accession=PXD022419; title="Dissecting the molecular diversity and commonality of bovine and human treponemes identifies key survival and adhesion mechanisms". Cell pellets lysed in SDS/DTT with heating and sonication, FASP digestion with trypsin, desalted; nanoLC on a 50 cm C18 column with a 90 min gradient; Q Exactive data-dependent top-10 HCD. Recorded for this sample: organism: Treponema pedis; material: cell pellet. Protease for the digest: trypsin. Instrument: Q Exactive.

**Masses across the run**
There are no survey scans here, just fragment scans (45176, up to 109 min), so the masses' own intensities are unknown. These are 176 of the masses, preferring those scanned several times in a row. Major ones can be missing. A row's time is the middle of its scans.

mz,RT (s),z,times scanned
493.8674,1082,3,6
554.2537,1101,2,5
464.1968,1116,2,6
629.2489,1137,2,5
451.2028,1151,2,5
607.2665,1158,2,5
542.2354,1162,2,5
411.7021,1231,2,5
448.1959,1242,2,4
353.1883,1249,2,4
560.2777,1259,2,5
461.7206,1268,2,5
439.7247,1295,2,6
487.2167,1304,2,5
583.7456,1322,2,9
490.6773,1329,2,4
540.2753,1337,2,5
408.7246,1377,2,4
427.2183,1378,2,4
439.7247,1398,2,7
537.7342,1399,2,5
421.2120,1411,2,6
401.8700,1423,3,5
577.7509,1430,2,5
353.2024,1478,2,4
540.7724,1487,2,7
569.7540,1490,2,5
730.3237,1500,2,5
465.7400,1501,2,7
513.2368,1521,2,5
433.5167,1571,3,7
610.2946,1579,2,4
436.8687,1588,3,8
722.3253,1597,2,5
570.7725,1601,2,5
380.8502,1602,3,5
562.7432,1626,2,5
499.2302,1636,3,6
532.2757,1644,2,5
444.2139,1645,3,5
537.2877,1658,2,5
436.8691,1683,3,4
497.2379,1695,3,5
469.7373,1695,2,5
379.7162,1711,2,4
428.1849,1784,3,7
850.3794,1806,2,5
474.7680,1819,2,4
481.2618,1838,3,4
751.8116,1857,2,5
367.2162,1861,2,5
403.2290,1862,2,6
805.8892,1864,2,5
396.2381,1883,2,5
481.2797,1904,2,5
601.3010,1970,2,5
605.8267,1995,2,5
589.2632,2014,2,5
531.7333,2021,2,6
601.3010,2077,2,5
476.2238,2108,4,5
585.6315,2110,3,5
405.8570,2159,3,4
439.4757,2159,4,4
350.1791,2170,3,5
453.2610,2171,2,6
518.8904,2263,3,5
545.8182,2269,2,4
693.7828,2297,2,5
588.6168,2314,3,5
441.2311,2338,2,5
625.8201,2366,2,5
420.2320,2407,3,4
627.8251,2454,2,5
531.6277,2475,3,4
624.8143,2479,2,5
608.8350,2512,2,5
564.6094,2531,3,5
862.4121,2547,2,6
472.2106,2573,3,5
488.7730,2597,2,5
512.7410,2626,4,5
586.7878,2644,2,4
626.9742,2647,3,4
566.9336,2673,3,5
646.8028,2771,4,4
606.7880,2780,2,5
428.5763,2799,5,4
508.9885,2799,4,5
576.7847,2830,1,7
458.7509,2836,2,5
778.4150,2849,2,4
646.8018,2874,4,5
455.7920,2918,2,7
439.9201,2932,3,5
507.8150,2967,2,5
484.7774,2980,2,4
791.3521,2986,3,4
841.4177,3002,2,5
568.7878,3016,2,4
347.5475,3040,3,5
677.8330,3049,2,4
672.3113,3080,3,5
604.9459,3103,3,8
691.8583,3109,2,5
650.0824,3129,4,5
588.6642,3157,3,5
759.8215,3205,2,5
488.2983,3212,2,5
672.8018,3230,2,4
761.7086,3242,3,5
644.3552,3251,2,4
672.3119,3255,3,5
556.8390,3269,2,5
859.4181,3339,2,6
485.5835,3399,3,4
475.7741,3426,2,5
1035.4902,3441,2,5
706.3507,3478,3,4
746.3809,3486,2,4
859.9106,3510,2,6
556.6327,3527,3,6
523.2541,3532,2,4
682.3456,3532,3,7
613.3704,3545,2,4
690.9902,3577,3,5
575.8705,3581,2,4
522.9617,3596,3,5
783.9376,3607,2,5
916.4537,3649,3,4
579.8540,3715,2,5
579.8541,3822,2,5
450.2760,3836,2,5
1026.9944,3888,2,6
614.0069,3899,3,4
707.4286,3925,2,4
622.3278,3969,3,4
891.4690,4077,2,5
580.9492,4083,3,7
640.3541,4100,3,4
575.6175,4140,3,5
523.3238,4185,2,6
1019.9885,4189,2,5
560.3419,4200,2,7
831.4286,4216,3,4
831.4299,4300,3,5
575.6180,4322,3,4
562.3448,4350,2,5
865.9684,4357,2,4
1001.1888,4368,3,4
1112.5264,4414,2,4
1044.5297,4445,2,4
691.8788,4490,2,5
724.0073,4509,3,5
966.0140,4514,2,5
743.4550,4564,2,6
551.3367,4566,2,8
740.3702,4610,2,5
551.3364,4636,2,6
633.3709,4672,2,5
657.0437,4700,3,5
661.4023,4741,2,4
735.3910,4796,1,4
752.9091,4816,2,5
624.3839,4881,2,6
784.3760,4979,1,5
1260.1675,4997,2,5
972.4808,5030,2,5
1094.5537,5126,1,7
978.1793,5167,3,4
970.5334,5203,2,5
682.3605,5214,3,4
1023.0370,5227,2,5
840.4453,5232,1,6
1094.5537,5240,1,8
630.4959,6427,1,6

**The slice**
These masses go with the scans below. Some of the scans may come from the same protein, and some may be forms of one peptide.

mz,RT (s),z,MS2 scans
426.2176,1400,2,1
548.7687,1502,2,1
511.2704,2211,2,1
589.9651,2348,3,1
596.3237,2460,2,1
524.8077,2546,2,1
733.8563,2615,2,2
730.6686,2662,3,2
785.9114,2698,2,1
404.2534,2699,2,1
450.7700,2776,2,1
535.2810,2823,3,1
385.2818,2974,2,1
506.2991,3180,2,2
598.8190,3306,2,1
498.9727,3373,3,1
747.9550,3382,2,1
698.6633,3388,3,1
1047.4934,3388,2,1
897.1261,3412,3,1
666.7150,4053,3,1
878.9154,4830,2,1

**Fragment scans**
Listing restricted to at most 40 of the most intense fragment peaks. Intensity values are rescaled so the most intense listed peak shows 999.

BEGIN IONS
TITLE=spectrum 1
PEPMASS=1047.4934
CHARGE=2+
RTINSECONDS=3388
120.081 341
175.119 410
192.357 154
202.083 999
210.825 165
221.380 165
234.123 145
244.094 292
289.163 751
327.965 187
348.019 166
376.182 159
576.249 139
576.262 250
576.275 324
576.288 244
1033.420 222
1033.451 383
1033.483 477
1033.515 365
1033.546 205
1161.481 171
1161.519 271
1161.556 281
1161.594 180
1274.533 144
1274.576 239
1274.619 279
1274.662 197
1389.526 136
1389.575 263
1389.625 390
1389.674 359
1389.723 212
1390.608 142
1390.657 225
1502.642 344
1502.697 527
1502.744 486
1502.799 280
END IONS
Leading candidate: SNENFLDLQSQLEGTENR (confident)
Peaks accounted for:
* 120.081 = imm. F
* 175.119 = y1
* 202.083 = b2
* 244.094 = int(NE)
* 289.163 = y2
* 576.275 = y5
* 1033.483 = y9
* 1161.556 = y10
* 1274.619 = y11
* 1389.674 = b12
* 1502.744 = y13

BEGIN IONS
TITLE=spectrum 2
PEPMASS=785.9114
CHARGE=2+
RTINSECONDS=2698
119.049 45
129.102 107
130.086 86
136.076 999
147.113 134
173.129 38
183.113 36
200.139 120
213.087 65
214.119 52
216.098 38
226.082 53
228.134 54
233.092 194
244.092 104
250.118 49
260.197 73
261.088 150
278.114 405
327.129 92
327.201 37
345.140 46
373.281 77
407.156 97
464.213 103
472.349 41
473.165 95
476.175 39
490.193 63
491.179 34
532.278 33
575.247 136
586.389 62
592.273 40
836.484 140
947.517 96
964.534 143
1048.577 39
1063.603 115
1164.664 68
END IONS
Leading candidate: YNETVQSYNVLIK (confident)
Peaks accounted for:
* 129.102 = y1-H2O
* 130.086 = y1-NH3
* 136.076 = imm. Y
* 147.113 = y1
* 200.139 = int(VQ-CO)
* 214.119 = int(NV)
* 216.098 = int(QS)
* 226.082 = int(NE-H2O)
* 228.134 = int(VQ)
* 244.092 = int(NE)
* 250.118 = a2
* 260.197 = y2
* 261.088 = b2-NH3
* 278.114 = b2
* 327.129 = int(NET-H2O)
* 327.201 = int(NVL)
* 345.140 = int(NET)
* 373.281 = y3
* 407.156 = b3
* 464.213 = int(SYNV)
* 472.349 = y4
* 490.193 = b4-H2O
* 491.179 = b4-NH3
* 586.389 = y5
* 836.484 = y7
* 947.517 = y8-NH3
* 964.534 = y8
* 1063.603 = y9
* 1164.664 = y10

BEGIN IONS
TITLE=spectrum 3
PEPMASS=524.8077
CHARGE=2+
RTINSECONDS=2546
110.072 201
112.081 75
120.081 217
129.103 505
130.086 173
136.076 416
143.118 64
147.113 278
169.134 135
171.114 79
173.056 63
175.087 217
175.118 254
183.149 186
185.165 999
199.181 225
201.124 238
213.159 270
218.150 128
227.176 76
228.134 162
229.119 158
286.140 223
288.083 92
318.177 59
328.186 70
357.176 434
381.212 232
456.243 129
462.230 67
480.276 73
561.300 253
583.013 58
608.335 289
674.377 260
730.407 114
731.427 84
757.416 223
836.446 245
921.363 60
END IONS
Leading candidate: LVDIGAVYAK (confident)
Peaks accounted for:
* 129.103 = y1-H2O
* 130.086 = y1-NH3
* 136.076 = imm. Y
* 143.118 = int(IG-CO)
* 147.113 = y1
* 171.114 = int(IG)
* 185.165 = a2
* 201.124 = y2-NH3
* 213.159 = b2
* 218.150 = y2
* 228.134 = int(GAV)
* 229.119 = int(DI)
* 286.140 = int(DIG)
* 328.186 = b3
* 357.176 = int(DIGA)
* 381.212 = y3
* 480.276 = y4
* 608.335 = y6
* 836.446 = y8

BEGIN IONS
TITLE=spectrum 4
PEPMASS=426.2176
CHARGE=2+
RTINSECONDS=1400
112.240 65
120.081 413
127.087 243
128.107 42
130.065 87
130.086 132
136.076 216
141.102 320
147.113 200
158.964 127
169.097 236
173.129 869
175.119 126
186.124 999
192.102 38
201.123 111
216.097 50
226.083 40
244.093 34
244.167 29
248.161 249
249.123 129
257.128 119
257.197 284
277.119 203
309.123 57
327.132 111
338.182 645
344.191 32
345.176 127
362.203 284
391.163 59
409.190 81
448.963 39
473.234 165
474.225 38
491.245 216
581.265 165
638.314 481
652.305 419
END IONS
Leading candidate: NVFENTK (confident)
Peaks accounted for:
* 120.081 = imm. F
* 130.086 = y1-NH3
* 147.113 = y1
* 186.124 = a2
* 216.097 = int(NT)
* 226.083 = int(EN-H2O)
* 244.093 = int(EN)
* 248.161 = y2
* 249.123 = int(FE-CO)
* 277.119 = int(FE)
* 344.191 = y3-H2O
* 345.176 = y3-NH3
* 362.203 = y3
* 391.163 = int(FEN)
* 473.234 = y4-H2O
* 491.245 = y4
* 638.314 = y5

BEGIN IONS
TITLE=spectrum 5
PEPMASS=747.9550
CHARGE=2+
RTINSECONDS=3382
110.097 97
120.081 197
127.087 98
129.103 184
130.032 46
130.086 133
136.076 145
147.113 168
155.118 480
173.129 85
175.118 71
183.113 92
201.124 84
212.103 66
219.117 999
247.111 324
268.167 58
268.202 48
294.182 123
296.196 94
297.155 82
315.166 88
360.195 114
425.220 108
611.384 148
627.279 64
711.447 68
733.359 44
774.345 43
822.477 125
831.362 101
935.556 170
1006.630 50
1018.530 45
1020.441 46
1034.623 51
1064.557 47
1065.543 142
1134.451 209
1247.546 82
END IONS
Leading candidate: RLDLIPNLVNTVK (fairly confident)
Peaks accounted for:
* 129.103 = y1-H2O
* 130.086 = y1-NH3
* 147.113 = y1
* 611.384 = b5
* 822.477 = b7
* 935.556 = b8
* 1006.630 = a9
* 1034.623 = b9
Probable co-eluting peptide: M(ox)VIDSTGFSDMFK (2+, m/z 747.34): b2 247.111, y2 294.182, b3 360.195, y3 425.220, y5 627.279, y6 774.345, y7 831.362, y11 1247.546

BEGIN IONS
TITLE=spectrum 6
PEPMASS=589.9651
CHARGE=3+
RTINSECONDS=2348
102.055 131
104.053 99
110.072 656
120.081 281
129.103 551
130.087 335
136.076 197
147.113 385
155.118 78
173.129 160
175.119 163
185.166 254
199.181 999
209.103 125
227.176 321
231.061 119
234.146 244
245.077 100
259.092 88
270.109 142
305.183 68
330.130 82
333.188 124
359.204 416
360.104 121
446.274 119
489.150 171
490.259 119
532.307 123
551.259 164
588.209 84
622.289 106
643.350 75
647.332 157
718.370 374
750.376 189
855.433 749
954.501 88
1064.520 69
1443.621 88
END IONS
Leading candidate: ILVDDEEVHADLNASK (confident)
Peaks accounted for:
* 102.055 = imm. E
* 110.072 = imm. H
* 129.103 = y1-H2O
* 130.087 = y1-NH3
* 147.113 = y1
* 199.181 = a2
* 209.103 = int(HA)
* 227.176 = b2
* 231.061 = int(DD)
* 234.146 = y2
* 245.077 = int(DE)
* 259.092 = int(EE)
* 305.183 = y3
* 330.130 = int(VDD)
* 360.104 = int(DDE)
* 489.150 = int(DDEE)
* 532.307 = y5
* 647.332 = y6
* 718.370 = y7
* 855.433 = y8
* 954.501 = y9

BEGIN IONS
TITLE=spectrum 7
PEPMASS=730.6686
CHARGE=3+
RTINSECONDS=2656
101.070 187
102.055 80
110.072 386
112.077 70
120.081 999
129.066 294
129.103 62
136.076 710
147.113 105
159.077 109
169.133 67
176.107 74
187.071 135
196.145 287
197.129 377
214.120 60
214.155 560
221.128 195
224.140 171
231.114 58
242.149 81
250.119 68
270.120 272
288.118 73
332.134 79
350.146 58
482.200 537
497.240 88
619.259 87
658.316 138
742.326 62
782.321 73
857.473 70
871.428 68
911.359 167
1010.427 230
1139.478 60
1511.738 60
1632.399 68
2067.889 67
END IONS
Leading candidate: QIFTGEVNYQVEYHPDHN (fairly confident)
Peaks accounted for:
* 101.070 = a1
* 102.055 = imm. E
* 110.072 = imm. H
* 120.081 = imm. F
* 136.076 = imm. Y
* 159.077 = int(TG)
* 187.071 = int(GE)
* 214.120 = int(VN)
* 214.155 = a2
* 224.140 = b2-H2O
* 242.149 = b2
* 270.120 = y2
* 288.118 = int(TGE)
* 350.146 = int(HPD)
* 482.200 = y4
* 619.259 = y5
* 658.316 = b6-H2O
* 782.321 = y6
* 871.428 = b8-H2O
* 911.359 = y7
* 1010.427 = y8

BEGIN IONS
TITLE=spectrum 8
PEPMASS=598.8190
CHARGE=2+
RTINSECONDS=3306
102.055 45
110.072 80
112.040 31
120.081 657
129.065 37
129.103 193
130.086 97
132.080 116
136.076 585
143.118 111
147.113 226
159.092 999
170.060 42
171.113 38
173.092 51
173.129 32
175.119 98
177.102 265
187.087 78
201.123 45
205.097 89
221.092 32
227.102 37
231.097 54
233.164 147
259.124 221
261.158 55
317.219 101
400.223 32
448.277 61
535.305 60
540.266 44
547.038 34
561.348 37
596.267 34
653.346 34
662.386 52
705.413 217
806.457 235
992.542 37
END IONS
Leading candidate: GFWTGLSSTLK (confident)
Peaks accounted for:
* 120.081 = imm. F
* 129.103 = y1-H2O
* 130.086 = y1-NH3
* 143.118 = int(GL-CO)
* 147.113 = y1
* 159.092 = imm. W
* 171.113 = int(GL)
* 173.129 = int(LS-CO)
* 177.102 = a2
* 187.087 = b2-H2O
* 201.123 = int(LS)
* 205.097 = b2
* 448.277 = y4
* 535.305 = y5
* 705.413 = y7
* 806.457 = y8
* 992.542 = y9

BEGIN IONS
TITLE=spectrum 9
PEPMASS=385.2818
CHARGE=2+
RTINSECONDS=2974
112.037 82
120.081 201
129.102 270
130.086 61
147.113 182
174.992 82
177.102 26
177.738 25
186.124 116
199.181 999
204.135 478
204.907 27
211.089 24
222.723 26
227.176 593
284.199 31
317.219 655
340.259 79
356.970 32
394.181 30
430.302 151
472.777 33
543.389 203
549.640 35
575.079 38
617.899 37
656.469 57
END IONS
Leading candidate: ILLILGK (doubtful) or LILIIGK (doubtful) or IILLLGK (doubtful)
Fragments explained for the first candidate:
* 129.102 = y1-H2O
* 130.086 = y1-NH3
* 147.113 = y1
* 186.124 = y2-H2O
* 199.181 = a2
* 204.135 = y2
* 227.176 = b2
* 284.199 = int(ILG)
* 317.219 = y3
* 340.259 = b3
* 430.302 = y4
* 543.389 = y5
* 656.469 = y6

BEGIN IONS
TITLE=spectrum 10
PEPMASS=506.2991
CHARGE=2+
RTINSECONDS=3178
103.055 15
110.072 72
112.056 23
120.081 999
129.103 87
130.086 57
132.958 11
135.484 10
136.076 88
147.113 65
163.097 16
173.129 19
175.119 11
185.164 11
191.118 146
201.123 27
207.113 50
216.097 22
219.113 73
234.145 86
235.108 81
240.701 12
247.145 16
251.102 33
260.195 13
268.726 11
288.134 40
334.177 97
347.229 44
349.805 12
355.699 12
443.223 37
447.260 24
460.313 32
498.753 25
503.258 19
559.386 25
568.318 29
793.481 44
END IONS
Leading candidate: FASFVLLSK (confident)
Peaks accounted for:
* 120.081 = imm. F
* 129.103 = y1-H2O
* 130.086 = y1-NH3
* 147.113 = y1
* 173.129 = int(LS-CO)
* 191.118 = a2
* 201.123 = int(LS)
* 207.113 = int(SF-CO)
* 219.113 = b2
* 234.145 = y2
* 235.108 = int(SF)
* 247.145 = int(FV)
* 288.134 = b3-H2O
* 334.177 = int(SFV)
* 347.229 = y3
* 447.260 = int(SFVL)
* 460.313 = y4
* 559.386 = y5
* 793.481 = y7

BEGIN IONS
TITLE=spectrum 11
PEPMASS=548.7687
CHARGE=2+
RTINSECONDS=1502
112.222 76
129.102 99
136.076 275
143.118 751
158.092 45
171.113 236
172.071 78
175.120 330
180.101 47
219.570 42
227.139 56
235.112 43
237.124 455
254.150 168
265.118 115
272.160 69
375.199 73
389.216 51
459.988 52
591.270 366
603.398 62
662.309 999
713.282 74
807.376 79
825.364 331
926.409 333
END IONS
Leading candidate: GITYASEAER (confident)
Peaks accounted for:
* 136.076 = imm. Y
* 143.118 = a2
* 158.092 = y1-NH3
* 171.113 = b2
* 175.120 = y1
* 237.124 = int(TY-CO)
* 254.150 = b3-H2O
* 265.118 = int(TY)
* 272.160 = b3
* 375.199 = y3
* 591.270 = y5
* 662.309 = y6
* 807.376 = y7-H2O
* 825.364 = y7
* 926.409 = y8

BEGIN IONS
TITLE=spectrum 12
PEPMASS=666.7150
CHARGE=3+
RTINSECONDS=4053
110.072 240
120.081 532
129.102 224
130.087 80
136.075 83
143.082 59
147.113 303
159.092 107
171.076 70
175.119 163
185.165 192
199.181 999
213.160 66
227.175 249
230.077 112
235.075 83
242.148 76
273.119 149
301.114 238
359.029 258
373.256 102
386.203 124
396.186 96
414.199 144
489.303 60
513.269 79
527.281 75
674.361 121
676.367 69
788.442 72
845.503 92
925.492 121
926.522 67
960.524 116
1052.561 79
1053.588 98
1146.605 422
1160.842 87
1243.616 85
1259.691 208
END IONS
Leading candidate: LLGDGALVIWDKLDGTAIK (fairly confident)
Peaks accounted for:
* 129.102 = y1-H2O
* 130.087 = y1-NH3
* 147.113 = y1
* 159.092 = imm. W
* 185.165 = int(LV-CO)
* 199.181 = a2
* 213.160 = int(LV)
* 227.175 = b2
* 230.077 = int(GDG)
* 242.148 = int(GAL)
* 301.114 = int(GDGA)
* 489.303 = y5
* 527.281 = b6
* 845.503 = y8
* 926.522 = b18(2+)
* 960.524 = y9
* 1146.605 = y10
* 1259.691 = y11

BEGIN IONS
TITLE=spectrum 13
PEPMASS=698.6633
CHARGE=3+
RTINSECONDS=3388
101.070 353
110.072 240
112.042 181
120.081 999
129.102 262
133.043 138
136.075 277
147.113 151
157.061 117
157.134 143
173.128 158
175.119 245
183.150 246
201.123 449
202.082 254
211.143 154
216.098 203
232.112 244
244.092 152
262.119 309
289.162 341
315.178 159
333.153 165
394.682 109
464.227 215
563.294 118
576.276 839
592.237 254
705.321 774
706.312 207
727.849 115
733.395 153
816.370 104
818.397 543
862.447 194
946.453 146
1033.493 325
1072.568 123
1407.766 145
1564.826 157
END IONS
Same neutral mass as scan 1, at another charge and at about the same time. The peaks in common include that scan's b2, y1, y2, y5 and y9.
Leading candidate: SNENFLDLQSQLEGTENR (confident)
Peaks accounted for:
* 101.070 = imm. Q
* 120.081 = imm. F
* 175.119 = y1
* 202.082 = b2
* 216.098 = int(QS)
* 244.092 = int(NE)
* 262.119 = int(NF)
* 289.162 = y2
* 576.276 = y5
* 592.237 = b5
* 705.321 = b6
* 818.397 = y7
* 946.453 = y8
* 1033.493 = y9

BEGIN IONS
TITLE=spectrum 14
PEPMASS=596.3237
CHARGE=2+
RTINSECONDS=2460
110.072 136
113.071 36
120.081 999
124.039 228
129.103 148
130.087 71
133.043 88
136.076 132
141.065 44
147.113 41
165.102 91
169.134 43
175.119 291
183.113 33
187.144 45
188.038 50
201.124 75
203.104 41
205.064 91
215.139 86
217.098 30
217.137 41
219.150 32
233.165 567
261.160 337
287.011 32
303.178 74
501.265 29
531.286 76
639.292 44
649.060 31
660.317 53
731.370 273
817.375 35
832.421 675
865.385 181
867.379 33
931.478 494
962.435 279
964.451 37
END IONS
Leading candidate: LFVTAENIER (confident)
Peaks accounted for:
* 120.081 = imm. F
* 175.119 = y1
* 183.113 = int(VT-H2O)
* 201.124 = int(VT)
* 233.165 = a2
* 261.160 = b2
* 531.286 = y4
* 731.370 = y6
* 832.421 = y7
* 931.478 = y8

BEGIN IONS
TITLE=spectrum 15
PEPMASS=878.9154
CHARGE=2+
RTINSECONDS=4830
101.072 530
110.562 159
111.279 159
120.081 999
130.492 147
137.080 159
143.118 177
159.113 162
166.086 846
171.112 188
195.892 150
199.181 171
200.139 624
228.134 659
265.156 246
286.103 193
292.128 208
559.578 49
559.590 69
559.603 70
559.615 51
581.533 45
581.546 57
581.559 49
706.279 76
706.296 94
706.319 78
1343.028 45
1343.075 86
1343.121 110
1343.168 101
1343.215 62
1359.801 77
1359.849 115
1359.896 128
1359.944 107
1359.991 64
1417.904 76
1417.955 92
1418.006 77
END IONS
Leading candidate: unassigned

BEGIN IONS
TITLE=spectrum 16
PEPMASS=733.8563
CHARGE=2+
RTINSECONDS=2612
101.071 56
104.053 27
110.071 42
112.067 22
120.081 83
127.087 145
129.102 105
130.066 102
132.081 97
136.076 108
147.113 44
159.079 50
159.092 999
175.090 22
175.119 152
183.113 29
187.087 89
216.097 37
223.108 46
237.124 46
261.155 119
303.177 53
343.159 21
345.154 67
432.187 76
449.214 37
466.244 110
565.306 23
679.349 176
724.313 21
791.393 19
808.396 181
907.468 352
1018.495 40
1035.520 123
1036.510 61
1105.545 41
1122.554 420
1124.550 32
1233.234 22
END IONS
Leading candidate: SAWSQVENVYQR (confident)
Peaks accounted for:
* 101.071 = imm. Q
* 136.076 = imm. Y
* 159.079 = b2
* 159.092 = imm. W
* 175.119 = y1
* 216.097 = int(SQ)
* 303.177 = y2
* 343.159 = int(VEN)
* 345.154 = b3
* 432.187 = b4
* 449.214 = y3-NH3
* 466.244 = y3
* 565.306 = y4
* 679.349 = y5
* 808.396 = y6
* 907.468 = y7
* 1018.495 = y8-NH3
* 1035.520 = y8
* 1105.545 = y9-NH3
* 1122.554 = y9

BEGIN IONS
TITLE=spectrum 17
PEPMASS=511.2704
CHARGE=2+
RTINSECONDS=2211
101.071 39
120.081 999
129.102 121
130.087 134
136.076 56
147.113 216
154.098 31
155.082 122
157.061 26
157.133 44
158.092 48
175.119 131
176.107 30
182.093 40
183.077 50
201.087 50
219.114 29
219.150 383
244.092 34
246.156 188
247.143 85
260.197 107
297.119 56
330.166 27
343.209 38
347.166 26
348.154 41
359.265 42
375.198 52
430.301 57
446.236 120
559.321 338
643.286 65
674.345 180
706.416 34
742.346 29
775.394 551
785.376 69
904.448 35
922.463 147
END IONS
Leading candidate: VFTDLAEAR (confident)
Peaks accounted for:
* 120.081 = imm. F
* 158.092 = y1-NH3
* 175.119 = y1
* 183.077 = int(AE-H2O)
* 201.087 = int(AE)
* 219.150 = a2
* 246.156 = y2
* 247.143 = b2
* 330.166 = int(TDL)
* 375.198 = y3
* 446.236 = y4
* 559.321 = y5
* 674.345 = y6
* 775.394 = y7
* 904.448 = y8-H2O
* 922.463 = y8

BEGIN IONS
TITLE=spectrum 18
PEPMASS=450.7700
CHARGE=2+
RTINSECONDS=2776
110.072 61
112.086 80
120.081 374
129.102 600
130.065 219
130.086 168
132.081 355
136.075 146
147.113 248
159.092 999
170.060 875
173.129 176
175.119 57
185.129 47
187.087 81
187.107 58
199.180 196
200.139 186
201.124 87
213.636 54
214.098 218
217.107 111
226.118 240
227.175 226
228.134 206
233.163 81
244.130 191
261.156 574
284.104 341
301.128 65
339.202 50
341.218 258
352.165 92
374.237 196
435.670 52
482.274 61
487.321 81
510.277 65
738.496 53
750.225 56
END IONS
Leading candidate: WNILLNK (confident)
Peaks accounted for:
* 129.102 = y1-H2O
* 130.086 = y1-NH3
* 147.113 = y1
* 159.092 = imm. W
* 244.130 = y2-NH3
* 261.156 = y2
* 284.104 = b2-NH3
* 301.128 = b2
* 341.218 = int(NIL)
* 374.237 = y3
* 487.321 = y4

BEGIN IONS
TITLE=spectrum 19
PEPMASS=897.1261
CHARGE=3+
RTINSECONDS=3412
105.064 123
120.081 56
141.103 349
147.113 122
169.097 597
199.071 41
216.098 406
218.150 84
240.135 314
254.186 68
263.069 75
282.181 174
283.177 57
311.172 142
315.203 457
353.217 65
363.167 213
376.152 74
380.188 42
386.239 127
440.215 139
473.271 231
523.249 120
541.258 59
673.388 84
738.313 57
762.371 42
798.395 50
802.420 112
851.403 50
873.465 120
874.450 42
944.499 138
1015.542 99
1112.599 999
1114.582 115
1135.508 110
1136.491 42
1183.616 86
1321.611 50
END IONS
Leading candidate: no confident match

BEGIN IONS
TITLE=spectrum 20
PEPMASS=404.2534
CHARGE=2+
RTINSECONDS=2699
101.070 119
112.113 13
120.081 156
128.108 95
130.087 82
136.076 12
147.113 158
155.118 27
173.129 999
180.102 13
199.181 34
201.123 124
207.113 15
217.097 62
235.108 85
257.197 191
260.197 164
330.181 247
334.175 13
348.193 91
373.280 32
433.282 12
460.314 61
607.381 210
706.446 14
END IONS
Leading candidate: TVFSLIK (confident)
Peaks accounted for:
* 120.081 = imm. F
* 130.087 = y1-NH3
* 147.113 = y1
* 173.129 = a2
* 201.123 = b2
* 207.113 = int(FS-CO)
* 217.097 = int(FS-H2O)
* 235.108 = int(FS)
* 260.197 = y2
* 330.181 = b3-H2O
* 334.175 = int(VFS)
* 348.193 = b3
* 373.280 = y3
* 460.314 = y4
* 607.381 = y5
* 706.446 = y6

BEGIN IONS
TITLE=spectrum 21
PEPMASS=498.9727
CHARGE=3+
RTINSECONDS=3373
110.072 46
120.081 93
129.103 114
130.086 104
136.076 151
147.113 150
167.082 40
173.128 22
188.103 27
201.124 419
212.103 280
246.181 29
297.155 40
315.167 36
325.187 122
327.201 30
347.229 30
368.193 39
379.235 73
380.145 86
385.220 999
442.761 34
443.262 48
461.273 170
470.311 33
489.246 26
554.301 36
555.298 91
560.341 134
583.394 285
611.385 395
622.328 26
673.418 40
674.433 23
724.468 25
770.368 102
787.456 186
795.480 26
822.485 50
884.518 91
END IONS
Same neutral mass as scan 5, in a different charge state and at about the same time. The peaks in common include that scan's b5, b7 and y1.
Leading candidate: RLDLIPNLVNTVK (confident)
Peaks accounted for:
* 129.103 = y1-H2O
* 130.086 = y1-NH3
* 147.113 = y1
* 173.128 = int(TV-CO)
* 201.124 = int(TV)
* 212.103 = int(PN)
* 246.181 = y2
* 297.155 = int(VNT-H2O)
* 315.167 = int(VNT)
* 325.187 = int(IPN)
* 327.201 = int(NLV)
* 347.229 = y3
* 368.193 = b3-NH3
* 385.220 = b3
* 442.761 = y8(2+)
* 443.262 = y4-H2O
* 461.273 = y4
* 560.341 = y5
* 583.394 = a5
* 611.385 = b5
* 673.418 = y6
* 787.456 = y7
* 822.485 = b7
* 884.518 = y8

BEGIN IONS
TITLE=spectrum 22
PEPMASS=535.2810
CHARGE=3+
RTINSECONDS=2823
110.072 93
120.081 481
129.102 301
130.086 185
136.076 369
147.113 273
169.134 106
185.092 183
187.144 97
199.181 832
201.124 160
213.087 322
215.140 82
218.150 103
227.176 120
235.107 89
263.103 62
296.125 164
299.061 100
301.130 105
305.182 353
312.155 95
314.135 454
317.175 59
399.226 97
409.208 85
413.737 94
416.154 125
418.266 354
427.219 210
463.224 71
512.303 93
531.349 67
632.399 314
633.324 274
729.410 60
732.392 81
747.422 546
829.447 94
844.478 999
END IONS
Leading candidate: YHDFIVPVGISNSR (fairly confident)
Peaks accounted for:
* 110.072 = imm. H
* 120.081 = imm. F
* 136.076 = imm. Y
* 301.130 = b2
* 317.175 = y6(2+)
* 416.154 = b3
* 463.224 = y4
* 512.303 = y10-H2O(2+)
* 633.324 = y6
* 732.392 = y7
* 829.447 = y8

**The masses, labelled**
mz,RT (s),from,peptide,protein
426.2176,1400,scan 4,NVFENTK,Sodium/glutamate symporter (S6A800)
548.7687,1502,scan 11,GITYASEAER,DUF4954 domain-containing protein (S6A3Y7)
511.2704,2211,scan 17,VFTDLAEAR,LemA (S5ZQM4)
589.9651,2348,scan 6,ILVDDEEVHADLNASK,Sodium/glutamate symporter (S6A800)
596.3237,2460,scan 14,LFVTAENIER,DUF4954 domain-containing protein (S6A3Y7)
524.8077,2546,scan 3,LVDIGAVYAK,Guanylate cyclase domain-containing protein (S5ZXZ1)
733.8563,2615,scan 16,SAWSQVENVYQR,LemA (S5ZQM4)
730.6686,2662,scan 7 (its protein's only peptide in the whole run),QIFTGEVNYQVEYHPDHN,DNA-directed RNA polymerase subunit omega (S6A2C0) (rests on one peptide)
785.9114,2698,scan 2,YNETVQSYNVLIK,LemA (S5ZQM4)
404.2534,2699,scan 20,TVFSLIK,Guanylate cyclase domain-containing protein (S5ZXZ1)
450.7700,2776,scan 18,WNILLNK,DUF4954 domain-containing protein (S6A3Y7)
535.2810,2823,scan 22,YHDFIVPVGISNSR,DUF4954 domain-containing protein (S6A3Y7)
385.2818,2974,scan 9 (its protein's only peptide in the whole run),ILLILGK (I or L uncertain),ABC transporter permease (A0AAE6ITF4) (rests on one peptide)
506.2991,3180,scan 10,FASFVLLSK,DUF4954 domain-containing protein (S6A3Y7)
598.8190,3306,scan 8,GFWTGLSSTLK,DUF4954 domain-containing protein (S6A3Y7)
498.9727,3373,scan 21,RLDLIPNLVNTVK,LemA (S5ZQM4)
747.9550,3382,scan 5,RLDLIPNLVNTVK,LemA (S5ZQM4)
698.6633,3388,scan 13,SNENFLDLQSQLEGTENR,LemA (S5ZQM4)
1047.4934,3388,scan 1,SNENFLDLQSQLEGTENR,LemA (S5ZQM4)
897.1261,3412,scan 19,unknown,-
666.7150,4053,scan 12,LLGDGALVIWDKLDGTAIK,Guanylate cyclase domain-containing protein (S5ZXZ1)
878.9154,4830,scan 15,unknown,-

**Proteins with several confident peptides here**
- Scans 1, 2, 5, 13, 16, 17 and 21: 5 peptides of LemA (TPE_2495, S5ZQM4, Treponema pedis). These scans cover residues 42-66, 75-83, 132-149 and 157-169 of its 202 residues.
- Scans 3, 12 and 20: 3 peptides of Guanylate cyclase domain-containing protein (TPE_0347, S5ZXZ1, Treponema pedis). These scans cover residues 72-78, 100-118 and 196-205 of its 251 residues.
- Scans 4 and 6: 2 peptides of Sodium/glutamate symporter (TPE_0473, S6A800, Treponema pedis). These scans cover residues 192-207 and 251-257 of its 388 residues.
- Scans 8, 10, 11, 14, 18 and 22: 6 peptides of DUF4954 domain-containing protein (TPE_1461, S6A3Y7, Treponema pedis). These scans cover residues 99-112, 381-391, 396-404, 516-525, 652-658 and 684-693 of its 725 residues.